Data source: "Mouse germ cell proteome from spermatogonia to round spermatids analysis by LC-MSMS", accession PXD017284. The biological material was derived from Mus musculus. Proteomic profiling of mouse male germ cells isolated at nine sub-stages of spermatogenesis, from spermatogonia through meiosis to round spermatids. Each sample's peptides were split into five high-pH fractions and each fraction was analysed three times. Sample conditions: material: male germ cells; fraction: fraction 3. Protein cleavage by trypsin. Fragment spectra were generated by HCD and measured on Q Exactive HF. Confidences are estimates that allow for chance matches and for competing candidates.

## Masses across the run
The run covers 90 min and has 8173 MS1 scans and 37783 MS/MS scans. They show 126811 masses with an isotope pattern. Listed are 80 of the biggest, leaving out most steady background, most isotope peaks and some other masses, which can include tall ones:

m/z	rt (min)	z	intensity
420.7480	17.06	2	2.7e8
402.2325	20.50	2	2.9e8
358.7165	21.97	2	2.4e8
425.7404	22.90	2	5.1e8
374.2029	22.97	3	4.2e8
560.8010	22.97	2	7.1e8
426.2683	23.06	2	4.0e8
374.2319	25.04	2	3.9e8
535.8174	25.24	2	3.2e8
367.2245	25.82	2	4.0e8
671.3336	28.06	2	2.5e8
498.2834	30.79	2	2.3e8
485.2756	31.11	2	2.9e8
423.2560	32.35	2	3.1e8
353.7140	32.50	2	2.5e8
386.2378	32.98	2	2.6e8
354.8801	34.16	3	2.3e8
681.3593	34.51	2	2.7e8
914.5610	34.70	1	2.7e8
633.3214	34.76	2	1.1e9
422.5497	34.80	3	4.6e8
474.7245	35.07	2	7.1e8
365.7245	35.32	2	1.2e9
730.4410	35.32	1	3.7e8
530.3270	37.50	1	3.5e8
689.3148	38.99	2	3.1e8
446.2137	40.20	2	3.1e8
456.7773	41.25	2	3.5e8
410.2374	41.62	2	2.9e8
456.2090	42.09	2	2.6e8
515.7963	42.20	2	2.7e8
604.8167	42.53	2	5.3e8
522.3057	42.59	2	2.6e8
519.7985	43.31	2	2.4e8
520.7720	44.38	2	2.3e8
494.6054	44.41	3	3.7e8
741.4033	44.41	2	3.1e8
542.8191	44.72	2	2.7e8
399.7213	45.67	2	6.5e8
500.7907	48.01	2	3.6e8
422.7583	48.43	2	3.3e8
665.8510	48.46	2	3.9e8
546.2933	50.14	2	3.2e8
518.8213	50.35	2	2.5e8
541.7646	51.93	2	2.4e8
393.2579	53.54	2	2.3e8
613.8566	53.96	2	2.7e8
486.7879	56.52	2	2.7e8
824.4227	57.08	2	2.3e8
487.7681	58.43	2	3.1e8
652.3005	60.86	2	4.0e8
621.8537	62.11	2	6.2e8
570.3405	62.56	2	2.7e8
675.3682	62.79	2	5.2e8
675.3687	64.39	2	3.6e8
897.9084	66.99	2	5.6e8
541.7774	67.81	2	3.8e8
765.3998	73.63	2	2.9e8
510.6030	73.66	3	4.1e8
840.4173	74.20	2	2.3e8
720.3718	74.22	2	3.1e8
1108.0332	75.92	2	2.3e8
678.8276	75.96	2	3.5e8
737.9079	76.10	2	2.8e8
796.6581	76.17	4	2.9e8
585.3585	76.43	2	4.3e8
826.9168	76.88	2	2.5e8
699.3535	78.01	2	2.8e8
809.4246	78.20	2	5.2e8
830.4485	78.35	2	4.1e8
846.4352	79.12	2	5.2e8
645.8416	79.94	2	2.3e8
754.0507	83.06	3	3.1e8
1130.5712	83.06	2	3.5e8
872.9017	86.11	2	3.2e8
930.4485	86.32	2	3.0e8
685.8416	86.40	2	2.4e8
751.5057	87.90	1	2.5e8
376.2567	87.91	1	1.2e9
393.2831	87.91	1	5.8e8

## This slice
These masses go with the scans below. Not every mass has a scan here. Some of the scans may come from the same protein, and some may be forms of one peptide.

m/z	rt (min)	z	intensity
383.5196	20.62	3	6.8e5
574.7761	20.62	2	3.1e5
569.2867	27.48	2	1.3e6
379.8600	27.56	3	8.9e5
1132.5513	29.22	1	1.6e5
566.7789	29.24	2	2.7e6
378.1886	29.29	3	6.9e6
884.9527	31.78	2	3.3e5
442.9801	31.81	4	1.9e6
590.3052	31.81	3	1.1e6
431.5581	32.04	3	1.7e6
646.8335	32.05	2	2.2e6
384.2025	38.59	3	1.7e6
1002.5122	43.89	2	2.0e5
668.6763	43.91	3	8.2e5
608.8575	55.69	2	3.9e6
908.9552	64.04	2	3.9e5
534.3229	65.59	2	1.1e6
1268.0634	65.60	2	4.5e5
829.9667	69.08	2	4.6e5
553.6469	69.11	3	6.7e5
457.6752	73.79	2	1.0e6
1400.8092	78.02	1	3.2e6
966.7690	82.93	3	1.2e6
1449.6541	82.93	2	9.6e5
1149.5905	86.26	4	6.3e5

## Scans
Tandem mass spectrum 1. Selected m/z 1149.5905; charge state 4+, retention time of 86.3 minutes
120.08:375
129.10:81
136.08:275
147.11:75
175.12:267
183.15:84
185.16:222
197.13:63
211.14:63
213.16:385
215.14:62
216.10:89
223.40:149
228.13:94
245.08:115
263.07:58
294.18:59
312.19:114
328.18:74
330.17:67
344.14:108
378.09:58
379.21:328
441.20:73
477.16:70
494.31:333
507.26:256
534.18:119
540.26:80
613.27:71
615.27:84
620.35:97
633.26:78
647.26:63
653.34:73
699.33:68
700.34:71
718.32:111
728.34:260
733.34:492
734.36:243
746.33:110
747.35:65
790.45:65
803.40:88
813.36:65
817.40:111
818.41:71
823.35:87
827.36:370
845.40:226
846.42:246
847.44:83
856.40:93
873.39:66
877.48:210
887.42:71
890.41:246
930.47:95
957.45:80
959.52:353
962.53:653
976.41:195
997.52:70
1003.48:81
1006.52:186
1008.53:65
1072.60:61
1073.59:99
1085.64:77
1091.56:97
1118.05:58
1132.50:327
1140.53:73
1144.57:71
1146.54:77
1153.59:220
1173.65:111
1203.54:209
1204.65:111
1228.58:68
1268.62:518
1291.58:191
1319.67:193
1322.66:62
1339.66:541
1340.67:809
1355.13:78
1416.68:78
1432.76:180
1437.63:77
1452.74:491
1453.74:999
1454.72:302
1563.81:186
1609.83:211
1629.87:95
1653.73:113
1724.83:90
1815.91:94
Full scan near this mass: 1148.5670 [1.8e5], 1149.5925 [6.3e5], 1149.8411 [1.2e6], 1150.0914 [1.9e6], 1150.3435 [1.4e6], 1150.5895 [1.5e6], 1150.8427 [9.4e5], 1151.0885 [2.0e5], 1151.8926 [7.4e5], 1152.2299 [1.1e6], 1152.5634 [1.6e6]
First choice: TLPFYKDYFNVPYPLPKIDLIAIADFAAGAMENWGLVTYR via the M+2 peak, 60% / something else, 40%
Protein: Puromycin-sensitive aminopeptidase (Npepps, Q11011), if the peptide is right
Peak assignments:
immonium F	120.08
immonium Y	136.08
y1	175.12
b2-H2O	197.13
b2	215.14
b3-H2O	294.18
b3	312.19
y13++	734.36
b7-H2O	847.44
y8	1008.53
b20-NH3++	1204.65
y10	1268.62
y24++	1319.67
y11	1339.66
y11 isotope	1340.67
b27++	1563.81

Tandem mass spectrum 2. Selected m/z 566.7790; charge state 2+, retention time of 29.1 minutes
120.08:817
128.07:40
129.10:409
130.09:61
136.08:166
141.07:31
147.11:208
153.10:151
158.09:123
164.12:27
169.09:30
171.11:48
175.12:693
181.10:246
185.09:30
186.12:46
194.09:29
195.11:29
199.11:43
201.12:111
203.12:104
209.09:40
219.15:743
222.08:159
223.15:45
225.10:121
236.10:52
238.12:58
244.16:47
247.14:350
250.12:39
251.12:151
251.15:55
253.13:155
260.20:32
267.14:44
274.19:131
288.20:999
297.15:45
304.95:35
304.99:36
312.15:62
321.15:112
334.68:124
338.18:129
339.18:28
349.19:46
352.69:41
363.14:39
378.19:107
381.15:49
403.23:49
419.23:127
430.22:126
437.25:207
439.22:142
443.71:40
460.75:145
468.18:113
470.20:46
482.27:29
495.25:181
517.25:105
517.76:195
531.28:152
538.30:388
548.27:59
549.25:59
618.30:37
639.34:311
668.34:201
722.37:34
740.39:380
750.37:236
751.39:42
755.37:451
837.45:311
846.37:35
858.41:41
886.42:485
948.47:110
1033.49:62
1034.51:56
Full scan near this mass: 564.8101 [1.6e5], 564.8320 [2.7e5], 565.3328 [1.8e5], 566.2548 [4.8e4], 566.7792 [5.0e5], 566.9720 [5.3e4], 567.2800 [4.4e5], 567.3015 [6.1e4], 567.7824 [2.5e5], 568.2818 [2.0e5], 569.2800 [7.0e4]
First choice: VFMSHQDLR, 99%
Protein: Histone-lysine N-methyltransferase EHMT1 (Ehmt1, Q5DW34)
Peak assignments:
immonium F	120.08
y1-NH3	158.09
y1	175.12
a2	219.15
SH internal	225.10
b2	247.14
y2	288.20
y5++	334.68
b3	378.19
HQD internal	381.15
y3	403.23
y7++	443.71
SHQD internal	468.18
y8++	517.25
y4	531.28
y5	668.34
y6	755.37
y7	886.42
y8	1033.49

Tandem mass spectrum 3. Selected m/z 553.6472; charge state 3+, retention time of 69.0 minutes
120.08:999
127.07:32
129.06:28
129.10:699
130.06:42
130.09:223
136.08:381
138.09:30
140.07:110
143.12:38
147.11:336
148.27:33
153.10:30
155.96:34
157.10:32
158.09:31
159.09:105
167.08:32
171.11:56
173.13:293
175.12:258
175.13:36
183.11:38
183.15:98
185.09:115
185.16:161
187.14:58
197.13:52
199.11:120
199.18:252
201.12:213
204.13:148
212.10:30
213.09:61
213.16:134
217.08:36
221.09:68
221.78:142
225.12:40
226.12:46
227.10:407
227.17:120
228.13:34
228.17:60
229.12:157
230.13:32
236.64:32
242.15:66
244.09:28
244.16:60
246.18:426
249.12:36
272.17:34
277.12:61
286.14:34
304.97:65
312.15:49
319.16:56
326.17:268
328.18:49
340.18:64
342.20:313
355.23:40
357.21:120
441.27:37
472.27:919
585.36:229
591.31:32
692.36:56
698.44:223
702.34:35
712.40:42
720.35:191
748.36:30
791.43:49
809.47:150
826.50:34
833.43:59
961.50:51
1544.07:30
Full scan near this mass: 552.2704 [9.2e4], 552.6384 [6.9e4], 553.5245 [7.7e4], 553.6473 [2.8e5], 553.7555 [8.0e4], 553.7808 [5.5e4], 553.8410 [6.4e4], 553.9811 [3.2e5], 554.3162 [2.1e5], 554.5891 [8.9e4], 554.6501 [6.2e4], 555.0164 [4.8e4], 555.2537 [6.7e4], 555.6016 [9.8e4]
First choice: VKEFESLQILPEVK, 99%
Protein: Chromodomain-helicase-DNA-binding protein 6 (Chd6, A3KFM7)
Peak assignments:
immonium F	120.08
y1-H2O	129.10
y1-NH3	130.09
y1	147.11
b2	228.17
y4++	236.64
y2	246.18
PEV internal	326.17
b3-NH3	340.18
LQI internal	355.23
b3	357.21
y4	472.27
y5	585.36
a6	692.36
y6	698.44
b6-H2O	702.34
b6	720.35
y7-NH3	809.47
y7	826.50
b7	833.43
b8	961.50

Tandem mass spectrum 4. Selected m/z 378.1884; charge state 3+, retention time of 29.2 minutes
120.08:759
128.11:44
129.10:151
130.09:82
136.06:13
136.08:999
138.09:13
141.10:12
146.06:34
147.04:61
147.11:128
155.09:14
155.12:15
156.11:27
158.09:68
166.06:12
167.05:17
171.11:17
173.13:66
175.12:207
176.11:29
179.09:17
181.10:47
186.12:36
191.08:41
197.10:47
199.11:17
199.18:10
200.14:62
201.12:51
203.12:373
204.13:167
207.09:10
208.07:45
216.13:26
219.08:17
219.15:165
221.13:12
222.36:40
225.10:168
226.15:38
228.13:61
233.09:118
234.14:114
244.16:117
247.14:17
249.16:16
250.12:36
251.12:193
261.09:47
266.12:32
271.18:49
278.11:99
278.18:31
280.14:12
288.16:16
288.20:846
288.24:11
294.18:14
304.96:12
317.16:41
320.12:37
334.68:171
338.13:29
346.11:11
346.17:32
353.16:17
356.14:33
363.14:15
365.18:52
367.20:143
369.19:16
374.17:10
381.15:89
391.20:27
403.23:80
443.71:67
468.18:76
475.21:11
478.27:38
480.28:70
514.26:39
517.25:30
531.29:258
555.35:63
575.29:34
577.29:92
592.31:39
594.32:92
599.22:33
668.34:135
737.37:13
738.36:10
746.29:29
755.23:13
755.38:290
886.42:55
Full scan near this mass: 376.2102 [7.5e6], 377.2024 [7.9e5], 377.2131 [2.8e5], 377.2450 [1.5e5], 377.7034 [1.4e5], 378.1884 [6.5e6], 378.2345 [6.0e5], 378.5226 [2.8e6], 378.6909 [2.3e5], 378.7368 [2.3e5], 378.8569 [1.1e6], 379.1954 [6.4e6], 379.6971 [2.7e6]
The same neutral mass as scan 2, in a different charge state and at about the same time. Recurring here: scan 2's y3, y4, y5, y5++, y6, y7, y7++ and y8++.
First choice: VFMSHQDLR, 99%
Protein: Histone-lysine N-methyltransferase EHMT1 (Ehmt1, Q5DW34)
Peak assignments:
immonium F	120.08
y1-NH3	158.09
y1	175.12
a2	219.15
b2	247.14
y2-NH3	271.18
y2	288.20
y5++	334.68
MSH-H2O internal	338.13
SHQ internal	353.16
MSH internal	356.14
y6-H2O++	369.19
HQD internal	381.15
y3	403.23
y7++	443.71
SHQD internal	468.18
y4-NH3	514.26
y8++	517.25
y4	531.29
y5	668.34
y6-H2O	737.37
y6	755.38
y7	886.42

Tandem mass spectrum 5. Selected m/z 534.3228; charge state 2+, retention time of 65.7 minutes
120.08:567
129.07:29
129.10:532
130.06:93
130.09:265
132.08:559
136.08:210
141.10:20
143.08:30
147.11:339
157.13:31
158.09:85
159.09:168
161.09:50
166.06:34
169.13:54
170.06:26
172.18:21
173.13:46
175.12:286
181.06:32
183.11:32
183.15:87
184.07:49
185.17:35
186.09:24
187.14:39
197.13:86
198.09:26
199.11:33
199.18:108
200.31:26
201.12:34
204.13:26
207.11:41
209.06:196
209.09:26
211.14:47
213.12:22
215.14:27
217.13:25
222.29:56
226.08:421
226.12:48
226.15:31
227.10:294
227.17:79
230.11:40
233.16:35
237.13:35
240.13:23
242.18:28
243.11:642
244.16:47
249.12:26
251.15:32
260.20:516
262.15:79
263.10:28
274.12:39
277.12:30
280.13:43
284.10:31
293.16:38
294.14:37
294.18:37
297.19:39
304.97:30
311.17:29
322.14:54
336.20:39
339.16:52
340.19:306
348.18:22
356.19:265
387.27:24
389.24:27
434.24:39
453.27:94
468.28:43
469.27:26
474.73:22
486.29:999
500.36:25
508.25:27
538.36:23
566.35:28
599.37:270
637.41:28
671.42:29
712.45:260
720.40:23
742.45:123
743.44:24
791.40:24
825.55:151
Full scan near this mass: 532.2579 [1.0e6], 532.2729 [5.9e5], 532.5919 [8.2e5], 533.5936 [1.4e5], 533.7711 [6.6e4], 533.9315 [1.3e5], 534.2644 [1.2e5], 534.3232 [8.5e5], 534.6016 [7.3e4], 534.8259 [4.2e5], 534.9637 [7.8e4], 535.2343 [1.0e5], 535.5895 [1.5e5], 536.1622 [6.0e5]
First choice: NQLLLPELK, 99%
Protein: Chromodomain-helicase-DNA-binding protein 6 (Chd6, A3KFM7)
Peak assignments:
y1-H2O	129.10
y1-NH3	130.09
y1	147.11
LP-CO internal	183.15
PE-CO internal	199.11
LL-CO internal	199.18
LP internal	211.14
b2-NH3	226.08
PE internal	227.10
LL internal	227.17
y2-H2O	242.18
b2	243.11
y2	260.20
b3-NH3	339.16
LPE internal	340.19
b3	356.19
y3	389.24
LLPE internal	453.27
y4-H2O	468.28
b4	469.27
y4	486.29
y5	599.37
y6	712.45
y7	825.55

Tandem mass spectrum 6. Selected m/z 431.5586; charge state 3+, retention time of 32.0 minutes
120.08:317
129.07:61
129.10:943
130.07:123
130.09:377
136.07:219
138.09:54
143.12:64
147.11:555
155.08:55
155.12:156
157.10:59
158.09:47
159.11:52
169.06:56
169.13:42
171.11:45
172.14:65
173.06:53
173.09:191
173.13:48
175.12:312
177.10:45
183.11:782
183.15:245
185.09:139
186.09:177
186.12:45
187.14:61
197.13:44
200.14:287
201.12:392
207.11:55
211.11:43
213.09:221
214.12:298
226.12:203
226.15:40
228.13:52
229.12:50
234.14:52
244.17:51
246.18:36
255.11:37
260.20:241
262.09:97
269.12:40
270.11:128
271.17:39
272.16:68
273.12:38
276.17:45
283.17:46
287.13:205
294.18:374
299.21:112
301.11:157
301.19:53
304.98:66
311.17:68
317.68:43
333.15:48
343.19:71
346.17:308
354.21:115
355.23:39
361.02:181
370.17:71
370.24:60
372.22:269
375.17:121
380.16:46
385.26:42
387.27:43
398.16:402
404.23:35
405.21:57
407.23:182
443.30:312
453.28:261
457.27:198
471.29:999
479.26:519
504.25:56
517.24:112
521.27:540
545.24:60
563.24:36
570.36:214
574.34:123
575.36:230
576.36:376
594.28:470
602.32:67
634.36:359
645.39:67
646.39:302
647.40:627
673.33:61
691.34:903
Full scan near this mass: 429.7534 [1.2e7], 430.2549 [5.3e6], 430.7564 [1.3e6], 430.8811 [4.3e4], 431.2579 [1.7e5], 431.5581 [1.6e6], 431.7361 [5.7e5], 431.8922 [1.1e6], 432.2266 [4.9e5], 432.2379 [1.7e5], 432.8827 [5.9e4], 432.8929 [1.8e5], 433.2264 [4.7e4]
First choice: KATAVMPDGQFK, 99%
Protein: Peroxiredoxin-1 (Prdx1, P35700)
Peak assignments:
immonium F	120.08
y1-H2O	129.10
y1-NH3	130.09
y1	147.11
a2	172.14
b2-NH3	183.11
b2	200.14
PDG internal	270.11
TAV internal	272.16
y2-H2O	276.17
b3-H2O	283.17
y2	294.18
DGQ internal	301.11
b3	301.19
ATAV internal	343.19
y6++	346.17
b4-H2O	354.21
b4	372.22
PDGQ internal	398.16
y3-H2O	404.23
y3-NH3	405.21
a5	443.30
b5-H2O	453.28
b5	471.29
y4	479.26
y5	594.28
b6	602.32
y6-H2O	673.33
y6	691.34

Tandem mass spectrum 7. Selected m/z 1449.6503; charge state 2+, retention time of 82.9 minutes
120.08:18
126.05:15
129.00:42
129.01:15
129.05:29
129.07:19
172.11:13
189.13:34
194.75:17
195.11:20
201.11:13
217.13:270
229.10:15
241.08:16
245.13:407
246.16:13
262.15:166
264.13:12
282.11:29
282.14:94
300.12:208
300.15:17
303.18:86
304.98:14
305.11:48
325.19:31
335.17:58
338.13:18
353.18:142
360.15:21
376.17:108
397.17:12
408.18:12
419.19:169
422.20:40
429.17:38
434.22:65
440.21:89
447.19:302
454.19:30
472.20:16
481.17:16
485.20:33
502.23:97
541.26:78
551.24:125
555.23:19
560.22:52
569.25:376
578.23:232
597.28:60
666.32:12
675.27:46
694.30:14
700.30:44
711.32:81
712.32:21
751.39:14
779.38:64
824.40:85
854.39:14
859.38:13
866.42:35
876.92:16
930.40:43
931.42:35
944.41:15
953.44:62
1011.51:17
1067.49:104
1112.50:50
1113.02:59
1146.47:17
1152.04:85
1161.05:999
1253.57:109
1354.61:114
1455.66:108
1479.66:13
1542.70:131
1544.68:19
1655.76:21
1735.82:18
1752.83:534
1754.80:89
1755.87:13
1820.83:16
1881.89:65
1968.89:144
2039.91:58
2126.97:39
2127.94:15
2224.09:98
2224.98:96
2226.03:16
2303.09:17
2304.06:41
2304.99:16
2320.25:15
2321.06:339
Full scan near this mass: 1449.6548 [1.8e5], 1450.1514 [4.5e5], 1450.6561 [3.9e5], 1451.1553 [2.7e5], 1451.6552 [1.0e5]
First choice: SDPFMPPSASEPLSTTWNELNYMGGR(me), 90%
Protein: A-kinase anchor protein 8 (Akap8, Q9DBR0)
Peak assignments:
immonium F	120.08
y1-NH3	172.11
y1	189.13
PP internal	195.11
MP-CO internal	201.11
PF-CO internal	217.13
MP internal	229.10
PF internal	245.13
y2	246.16
PPS-H2O internal	264.13
b3-H2O	282.11
PPS internal	282.14
b3	300.12
y3	303.18
PPSA internal	353.18
DPF internal	360.15
PFM internal	376.17
a4	419.19
b4-H2O	429.17
y4	434.22
PPSAS internal	440.21
b4	447.19
PSASE internal	472.20
b5-H2O	560.22
PPSASE internal	569.25
b5	578.23
y5	597.28
b6	675.27
y6-NH3	694.30
y6	711.32
y7	824.40
y15++	876.92
b9	930.40
y8	953.44
y9	1067.49
y20++	1112.50
b11	1146.47
y21-H2O++	1152.04
y21++	1161.05
y10	1253.57
y11	1354.61
y12	1455.66
y13	1542.70
b15	1544.68
y14	1655.76
y15-NH3	1735.82
y15	1752.83
y16	1881.89
y17	1968.89
y18	2039.91
y19	2126.97
y21-H2O	2303.09
y21-NH3	2304.06
y21	2321.06

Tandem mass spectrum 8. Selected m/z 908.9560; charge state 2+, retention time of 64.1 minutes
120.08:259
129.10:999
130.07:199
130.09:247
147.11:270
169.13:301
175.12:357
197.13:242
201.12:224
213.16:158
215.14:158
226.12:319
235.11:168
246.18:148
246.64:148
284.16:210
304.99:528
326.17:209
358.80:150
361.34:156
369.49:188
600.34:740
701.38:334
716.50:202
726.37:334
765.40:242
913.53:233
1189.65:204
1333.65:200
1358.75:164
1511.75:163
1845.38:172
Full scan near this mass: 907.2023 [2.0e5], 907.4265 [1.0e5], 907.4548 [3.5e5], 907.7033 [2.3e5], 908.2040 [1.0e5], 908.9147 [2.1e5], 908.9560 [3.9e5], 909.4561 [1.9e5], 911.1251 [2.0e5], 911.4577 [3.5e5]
First choice: WTPVSM(ox)ADLVTPEQVK, 90%
Protein: Cyclin-G-associated kinase (Gak, Q99KY4)
Peak assignments:
y1-H2O	129.10
y1-NH3	130.09
y1	147.11
y2	246.18
PVS internal	284.16
y5	600.34
y6	701.38
y14++	765.40
y8	913.53
y12	1333.65

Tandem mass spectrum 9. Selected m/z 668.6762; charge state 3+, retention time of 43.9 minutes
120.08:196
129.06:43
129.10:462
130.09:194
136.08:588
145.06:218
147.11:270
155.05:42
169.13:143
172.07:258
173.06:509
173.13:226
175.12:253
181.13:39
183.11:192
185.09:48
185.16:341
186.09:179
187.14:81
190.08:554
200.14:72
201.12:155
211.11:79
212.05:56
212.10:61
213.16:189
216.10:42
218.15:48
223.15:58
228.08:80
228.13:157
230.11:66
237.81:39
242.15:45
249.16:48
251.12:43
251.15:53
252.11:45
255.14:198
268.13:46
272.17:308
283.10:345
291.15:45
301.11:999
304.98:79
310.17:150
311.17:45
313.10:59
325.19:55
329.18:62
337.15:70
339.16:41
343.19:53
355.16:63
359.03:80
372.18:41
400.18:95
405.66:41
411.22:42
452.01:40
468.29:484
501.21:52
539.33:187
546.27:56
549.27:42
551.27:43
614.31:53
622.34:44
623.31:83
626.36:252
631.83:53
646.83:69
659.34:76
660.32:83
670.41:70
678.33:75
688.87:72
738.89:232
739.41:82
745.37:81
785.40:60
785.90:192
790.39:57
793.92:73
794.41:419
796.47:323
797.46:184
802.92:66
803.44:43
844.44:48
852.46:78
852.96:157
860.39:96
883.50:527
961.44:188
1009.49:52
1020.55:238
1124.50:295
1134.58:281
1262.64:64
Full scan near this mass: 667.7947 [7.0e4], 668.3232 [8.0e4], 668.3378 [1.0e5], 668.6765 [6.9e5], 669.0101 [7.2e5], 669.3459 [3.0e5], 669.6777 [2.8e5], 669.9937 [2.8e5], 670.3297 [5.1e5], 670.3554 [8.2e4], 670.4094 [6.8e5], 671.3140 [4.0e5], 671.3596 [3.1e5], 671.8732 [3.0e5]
First choice: DGQVQTLQNHSGLSAPVPR, 99%
Protein: Chromodomain-helicase-DNA-binding protein 6 (Chd6, A3KFM7)
Peak assignments:
a2	145.06
b2-H2O	155.05
b2	173.06
LS-CO internal	173.13
y1	175.12
LS-H2O internal	183.11
GQ internal	186.09
QV-CO internal	200.14
LS internal	201.12
QT-H2O internal	212.10
QV internal	228.13
QT internal	230.11
NH internal	252.11
y2-NH3	255.14
y2	272.17
b3-H2O	283.10
b3	301.11
VQT-H2O internal	311.17
QTL-H2O internal	325.19
VQT internal	329.18
QTL internal	343.19
a4	372.18
b4	400.18
y4	468.29
y5	539.33
y12-NH3++	623.31
y6	626.36
y12++	631.83
y14++	738.89
y15-H2O++	793.92
y15-NH3++	794.41
y8	796.47
y15++	802.92
y16++	852.46
y16++ isotope	852.96
y9	883.50
y10	1020.55
y11	1134.58
y12	1262.64

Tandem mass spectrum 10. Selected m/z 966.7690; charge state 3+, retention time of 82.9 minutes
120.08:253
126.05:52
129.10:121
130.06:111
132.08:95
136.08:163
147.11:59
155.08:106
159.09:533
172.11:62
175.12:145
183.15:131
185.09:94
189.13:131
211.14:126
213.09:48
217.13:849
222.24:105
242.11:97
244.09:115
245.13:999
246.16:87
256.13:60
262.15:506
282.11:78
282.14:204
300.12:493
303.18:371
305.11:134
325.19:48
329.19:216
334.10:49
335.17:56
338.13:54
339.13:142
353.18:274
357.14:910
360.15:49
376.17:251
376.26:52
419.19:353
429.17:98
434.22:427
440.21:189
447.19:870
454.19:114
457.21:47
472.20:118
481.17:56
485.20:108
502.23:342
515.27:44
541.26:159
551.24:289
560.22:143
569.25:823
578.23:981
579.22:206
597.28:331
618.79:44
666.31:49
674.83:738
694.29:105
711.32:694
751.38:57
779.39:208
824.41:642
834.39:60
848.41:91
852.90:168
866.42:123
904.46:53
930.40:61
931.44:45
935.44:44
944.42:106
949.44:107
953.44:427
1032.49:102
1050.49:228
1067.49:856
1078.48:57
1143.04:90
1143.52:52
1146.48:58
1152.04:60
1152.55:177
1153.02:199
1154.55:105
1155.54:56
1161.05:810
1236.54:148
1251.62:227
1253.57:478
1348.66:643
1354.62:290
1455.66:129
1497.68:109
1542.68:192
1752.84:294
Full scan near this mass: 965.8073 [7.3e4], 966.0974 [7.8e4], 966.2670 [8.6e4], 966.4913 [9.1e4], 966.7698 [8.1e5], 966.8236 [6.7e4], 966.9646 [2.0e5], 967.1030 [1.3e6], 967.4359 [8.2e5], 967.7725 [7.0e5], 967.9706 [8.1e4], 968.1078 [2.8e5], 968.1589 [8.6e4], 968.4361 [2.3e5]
Same neutral mass as scan 7, at another charge and at about the same time. The peaks in common include that scan's y7, y8, y9, y10, y11, y12, y15 and y21++.
First choice: SDPFMPPSASEPLSTTWNELNYMGGR(me), 85% / something else, 15%
Protein: A-kinase anchor protein 8 (Akap8, Q9DBR0)
Peak assignments:
immonium F	120.08
immonium Y	136.08
immonium W	159.09
y1-NH3	172.11
PL-CO internal	183.15
PS internal	185.09
y1	189.13
PL internal	211.14
DP internal	213.09
PF-CO internal	217.13
NE internal	244.09
PF internal	245.13
y2	246.16
PSA internal	256.13
b3-H2O	282.11
PPS internal	282.14
b3	300.12
y3	303.18
PPSA internal	353.18
DPF internal	360.15
PFM internal	376.17
a4	419.19
b4-H2O	429.17
y4	434.22
PPSAS internal	440.21
b4	447.19
PSASE internal	472.20
b5-H2O	560.22
PPSASE internal	569.25
b5	578.23
y5	597.28
y6-NH3	694.29
y6	711.32
y7	824.41
b9	930.40
y8-H2O	935.44
y8	953.44
y9	1067.49
b11	1146.48
y21-H2O++	1152.04
y21++	1161.05
y10-NH3	1236.54
y10	1253.57
y11	1354.62
y12	1455.66
y15	1752.84

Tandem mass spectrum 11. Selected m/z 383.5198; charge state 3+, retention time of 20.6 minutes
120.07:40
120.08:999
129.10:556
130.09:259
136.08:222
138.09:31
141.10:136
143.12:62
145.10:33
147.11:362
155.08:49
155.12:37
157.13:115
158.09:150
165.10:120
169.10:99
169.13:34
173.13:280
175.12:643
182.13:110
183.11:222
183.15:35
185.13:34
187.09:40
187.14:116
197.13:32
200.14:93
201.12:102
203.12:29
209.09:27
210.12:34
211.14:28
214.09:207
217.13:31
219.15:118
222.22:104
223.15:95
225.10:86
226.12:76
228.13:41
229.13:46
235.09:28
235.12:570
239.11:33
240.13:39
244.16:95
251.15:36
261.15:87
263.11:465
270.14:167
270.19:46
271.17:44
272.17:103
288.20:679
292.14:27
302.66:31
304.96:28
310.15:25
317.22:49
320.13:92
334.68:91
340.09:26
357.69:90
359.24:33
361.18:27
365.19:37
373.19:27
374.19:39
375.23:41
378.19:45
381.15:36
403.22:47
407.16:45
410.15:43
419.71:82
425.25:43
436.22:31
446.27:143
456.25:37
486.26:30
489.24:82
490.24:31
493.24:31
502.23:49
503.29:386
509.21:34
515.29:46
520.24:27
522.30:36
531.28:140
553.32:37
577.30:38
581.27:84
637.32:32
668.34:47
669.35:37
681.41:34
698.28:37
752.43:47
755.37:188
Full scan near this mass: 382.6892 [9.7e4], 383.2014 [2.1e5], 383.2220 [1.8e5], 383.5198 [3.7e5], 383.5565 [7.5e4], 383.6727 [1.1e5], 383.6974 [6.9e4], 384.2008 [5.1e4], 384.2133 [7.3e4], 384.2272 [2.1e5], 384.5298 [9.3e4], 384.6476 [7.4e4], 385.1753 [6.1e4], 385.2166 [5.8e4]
Compared with scan 2, this peptide measures about 15.99 Da heavier. The peaks in common include that scan's y1, y2, y3, y4, y5, y5++ and y6.
First choice: VFM(ox)SHQDLR, 99%
Protein: Histone-lysine N-methyltransferase EHMT1 (Ehmt1, Q5DW34)
Peak assignments:
immonium F	120.08
y1-NH3	158.09
y1	175.12
a2	219.15
y2-H2O	270.19
y2-NH3	271.17
y2	288.20
y5++	334.68
y6++	378.19
HQD internal	381.15
y3	403.22
y4	531.28
y5	668.34
y6	755.37

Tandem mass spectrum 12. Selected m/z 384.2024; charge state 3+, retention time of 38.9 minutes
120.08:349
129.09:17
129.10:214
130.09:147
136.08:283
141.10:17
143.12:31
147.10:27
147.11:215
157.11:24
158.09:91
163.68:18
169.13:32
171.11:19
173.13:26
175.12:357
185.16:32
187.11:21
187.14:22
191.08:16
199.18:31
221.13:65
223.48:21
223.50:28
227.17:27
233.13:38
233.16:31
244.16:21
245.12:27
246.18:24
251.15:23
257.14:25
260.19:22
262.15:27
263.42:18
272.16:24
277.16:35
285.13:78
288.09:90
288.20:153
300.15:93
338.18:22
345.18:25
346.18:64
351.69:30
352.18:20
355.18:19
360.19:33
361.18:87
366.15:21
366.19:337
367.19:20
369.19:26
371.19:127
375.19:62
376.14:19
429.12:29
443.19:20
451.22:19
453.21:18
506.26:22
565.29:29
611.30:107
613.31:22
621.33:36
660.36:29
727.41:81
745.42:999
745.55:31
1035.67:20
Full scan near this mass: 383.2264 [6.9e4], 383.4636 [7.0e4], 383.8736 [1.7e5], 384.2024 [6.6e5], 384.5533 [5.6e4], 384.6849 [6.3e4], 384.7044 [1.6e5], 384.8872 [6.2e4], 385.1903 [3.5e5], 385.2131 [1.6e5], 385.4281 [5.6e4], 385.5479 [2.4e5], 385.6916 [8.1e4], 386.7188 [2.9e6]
First choice: RRTSMSEGVK, 90%
Protein: Serine/threonine-protein kinase 35 (Stk35, Q80ZW0)
Peak assignments:
y1-H2O	129.10
y1-NH3	130.09
y1	147.11
b2++	157.11
y2	246.18
b4++	251.15
b6++	360.19
b8++	453.21

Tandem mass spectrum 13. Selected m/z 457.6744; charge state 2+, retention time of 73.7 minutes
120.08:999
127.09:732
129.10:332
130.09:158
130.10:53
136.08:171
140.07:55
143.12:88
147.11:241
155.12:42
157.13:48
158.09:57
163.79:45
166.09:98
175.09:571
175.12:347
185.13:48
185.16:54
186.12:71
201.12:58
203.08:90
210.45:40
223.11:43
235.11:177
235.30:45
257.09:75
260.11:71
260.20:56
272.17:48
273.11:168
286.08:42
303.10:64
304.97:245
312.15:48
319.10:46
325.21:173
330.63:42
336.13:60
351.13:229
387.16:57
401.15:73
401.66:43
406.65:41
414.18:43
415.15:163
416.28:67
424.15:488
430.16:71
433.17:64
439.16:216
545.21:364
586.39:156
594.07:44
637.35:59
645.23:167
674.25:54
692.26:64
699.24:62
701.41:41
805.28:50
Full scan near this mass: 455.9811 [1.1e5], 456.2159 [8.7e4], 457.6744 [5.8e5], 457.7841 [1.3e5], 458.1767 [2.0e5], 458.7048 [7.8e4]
First choice: not identified

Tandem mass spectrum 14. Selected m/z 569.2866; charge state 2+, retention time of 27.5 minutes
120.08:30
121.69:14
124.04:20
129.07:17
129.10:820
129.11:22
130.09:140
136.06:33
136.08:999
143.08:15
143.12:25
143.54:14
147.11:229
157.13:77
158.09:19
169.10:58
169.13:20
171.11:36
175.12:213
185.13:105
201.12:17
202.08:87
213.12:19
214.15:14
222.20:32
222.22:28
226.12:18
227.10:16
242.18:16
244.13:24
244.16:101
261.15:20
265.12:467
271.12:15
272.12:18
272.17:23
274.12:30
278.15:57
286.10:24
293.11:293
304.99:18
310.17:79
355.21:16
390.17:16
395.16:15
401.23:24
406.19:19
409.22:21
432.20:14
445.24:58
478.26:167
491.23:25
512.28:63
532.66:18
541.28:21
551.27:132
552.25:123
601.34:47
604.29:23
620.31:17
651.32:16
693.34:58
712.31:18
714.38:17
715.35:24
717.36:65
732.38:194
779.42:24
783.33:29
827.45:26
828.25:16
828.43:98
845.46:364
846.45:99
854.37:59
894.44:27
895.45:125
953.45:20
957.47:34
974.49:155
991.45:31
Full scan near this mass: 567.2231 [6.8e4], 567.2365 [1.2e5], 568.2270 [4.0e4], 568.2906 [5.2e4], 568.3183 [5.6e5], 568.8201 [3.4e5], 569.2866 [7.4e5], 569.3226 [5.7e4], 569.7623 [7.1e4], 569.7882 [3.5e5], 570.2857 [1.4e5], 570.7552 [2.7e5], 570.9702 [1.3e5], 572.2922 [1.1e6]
First choice: YELMRPSNK, 99%
Protein: Histone-lysine N-methyltransferase EHMT1 (Ehmt1, Q5DW34)
Peak assignments:
y1-H2O	129.10
immonium R	129.11
y1-NH3	130.09
immonium Y	136.08
y1	147.11
y2-NH3	244.13
y2	261.15
a2	265.12
b2	293.11
LMR internal	401.23
b3	406.19
y4	445.24
y5	601.34
b5	693.34
y6-H2O	714.38
y6-NH3	715.35
y6	732.38
y7-H2O	827.45
y7-NH3	828.43
y7	845.46
y8-NH3	957.47
y8	974.49
b8	991.45

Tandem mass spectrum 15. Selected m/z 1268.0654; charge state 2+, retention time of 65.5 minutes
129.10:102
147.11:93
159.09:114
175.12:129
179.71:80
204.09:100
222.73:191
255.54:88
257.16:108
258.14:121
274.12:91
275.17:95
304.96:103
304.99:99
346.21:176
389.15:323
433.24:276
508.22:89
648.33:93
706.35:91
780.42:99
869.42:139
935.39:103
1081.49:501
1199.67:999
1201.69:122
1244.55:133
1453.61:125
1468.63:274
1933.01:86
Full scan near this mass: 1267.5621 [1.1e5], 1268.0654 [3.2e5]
First choice: LC(cam)DFGSATTISHYPDYSWSAQK via the M+1 peak, 99%
Protein: Cyclin-G-associated kinase (Gak, Q99KY4)
Peak assignments:
y1-H2O	129.10
y1	147.11
immonium W	159.09
y2-H2O	257.16
y2-NH3	258.14
b2	274.12
y2	275.17
y3	346.21
b3	389.15
y4	433.24
y6	706.35
y7	869.42
b9-H2O	935.39
y9	1081.49
y10	1244.55
y12	1468.63

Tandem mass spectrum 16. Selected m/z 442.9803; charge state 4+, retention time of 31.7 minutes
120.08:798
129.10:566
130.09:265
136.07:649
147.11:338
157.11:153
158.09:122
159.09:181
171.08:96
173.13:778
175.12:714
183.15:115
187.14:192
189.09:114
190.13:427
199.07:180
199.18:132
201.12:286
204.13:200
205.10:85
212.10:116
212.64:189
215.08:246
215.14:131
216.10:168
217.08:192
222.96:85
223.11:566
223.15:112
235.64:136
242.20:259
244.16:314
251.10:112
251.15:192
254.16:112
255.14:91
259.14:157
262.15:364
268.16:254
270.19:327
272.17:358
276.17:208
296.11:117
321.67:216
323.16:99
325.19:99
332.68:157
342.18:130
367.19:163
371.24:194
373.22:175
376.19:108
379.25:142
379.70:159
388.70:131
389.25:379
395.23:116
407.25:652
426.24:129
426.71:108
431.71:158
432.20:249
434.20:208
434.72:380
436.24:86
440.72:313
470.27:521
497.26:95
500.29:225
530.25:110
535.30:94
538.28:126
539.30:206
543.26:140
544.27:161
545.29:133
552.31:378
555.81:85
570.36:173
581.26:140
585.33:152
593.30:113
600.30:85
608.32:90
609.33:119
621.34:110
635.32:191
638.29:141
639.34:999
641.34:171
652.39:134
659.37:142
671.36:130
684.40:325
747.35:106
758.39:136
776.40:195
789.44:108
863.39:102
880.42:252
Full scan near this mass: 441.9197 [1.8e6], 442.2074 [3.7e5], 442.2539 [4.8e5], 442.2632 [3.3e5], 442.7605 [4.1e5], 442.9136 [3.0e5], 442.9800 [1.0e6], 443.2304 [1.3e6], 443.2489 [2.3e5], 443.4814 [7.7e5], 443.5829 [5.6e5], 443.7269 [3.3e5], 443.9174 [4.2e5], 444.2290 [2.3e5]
First choice: RIHQESELHSYLTR, 99%
Protein: E3 ubiquitin-protein ligase CHIP (Stub1, Q9WUD1)
Peak assignments:
immonium Y	136.07
y1-H2O	157.11
y1-NH3	158.09
y1	175.12
b3++	204.13
a2	242.20
y2-NH3	259.14
b4++	268.16
b2	270.19
y2	276.17
b5++	332.68
b6-H2O++	367.19
y3-H2O	371.24
b6++	376.19
a3	379.25
y6-H2O++	379.70
y6++	388.70
y3	389.25
b3	407.25
b7-H2O++	431.71
b7-NH3++	432.20
y7-H2O++	436.24
b7++	440.72
b8++	497.26
y13+++	538.28
y9-H2O++	544.27
y4	552.31
b10-H2O++	600.30
y5-H2O	621.34
y5	639.34
y6-H2O	758.39
y6	776.40
b7-NH3	863.39
b7	880.42

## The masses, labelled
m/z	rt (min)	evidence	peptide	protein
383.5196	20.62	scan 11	VFM(ox)SHQDLR	Ehmt1
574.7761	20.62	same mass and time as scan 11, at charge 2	VFM(ox)SHQDLR	Ehmt1
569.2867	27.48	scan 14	YELMRPSNK	Ehmt1
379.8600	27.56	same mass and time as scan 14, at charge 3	YELMRPSNK	Ehmt1
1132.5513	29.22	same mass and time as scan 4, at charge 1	VFMSHQDLR	Ehmt1
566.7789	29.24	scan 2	VFMSHQDLR	Ehmt1
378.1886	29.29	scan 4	VFMSHQDLR	Ehmt1
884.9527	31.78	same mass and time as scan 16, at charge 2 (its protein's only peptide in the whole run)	RIHQESELHSYLTR	Stub1 (rests on one peptide)
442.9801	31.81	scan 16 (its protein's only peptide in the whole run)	RIHQESELHSYLTR	Stub1 (rests on one peptide)
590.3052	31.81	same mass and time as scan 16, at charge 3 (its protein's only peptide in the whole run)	RIHQESELHSYLTR	Stub1 (rests on one peptide)
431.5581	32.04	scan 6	KATAVMPDGQFK	Prdx1
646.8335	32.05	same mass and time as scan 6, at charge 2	KATAVMPDGQFK	Prdx1
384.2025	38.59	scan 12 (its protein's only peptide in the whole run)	RRTSMSEGVK	Stk35 (rests on one peptide)
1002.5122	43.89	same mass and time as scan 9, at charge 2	DGQVQTLQNHSGLSAPVPR	Chd6
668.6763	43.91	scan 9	DGQVQTLQNHSGLSAPVPR	Chd6
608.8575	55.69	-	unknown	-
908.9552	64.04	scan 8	WTPVSM(ox)ADLVTPEQVK	Gak
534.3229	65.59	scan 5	NQLLLPELK	Chd6
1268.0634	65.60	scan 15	LC(cam)DFGSATTISHYPDYSWSAQK via the M+1 peak	Gak
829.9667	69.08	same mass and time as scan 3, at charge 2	VKEFESLQILPEVK	Chd6
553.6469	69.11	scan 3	VKEFESLQILPEVK	Chd6
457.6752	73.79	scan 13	unknown	-
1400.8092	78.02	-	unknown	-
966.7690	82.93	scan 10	SDPFMPPSASEPLSTTWNELNYMGGR(me)	Akap8
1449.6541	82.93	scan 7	SDPFMPPSASEPLSTTWNELNYMGGR(me)	Akap8
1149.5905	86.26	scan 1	TLPFYKDYFNVPYPLPKIDLIAIADFAAGAMENWGLVTYR via the M+2 peak (uncertain)	Npepps, if the peptide is right

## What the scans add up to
- Scans 2, 4, 11 and 14: 2 peptides of Histone-lysine N-methyltransferase EHMT1 (Ehmt1, Q5DW34). These scans cover residues 560-568 and 1210-1218 of its 1296 residues.
- Scans 3, 5 and 9: 3 peptides of Chromodomain-helicase-DNA-binding protein 6 (Chd6, A3KFM7). These scans cover residues 422-435, 1163-1181 and 1190-1198 of its 2711 residues.
- Scans 8 and 15: 2 peptides of Cyclin-G-associated kinase (Gak, Q99KY4). These scans cover residues 189-210 and 1243-1258 of its 1305 residues.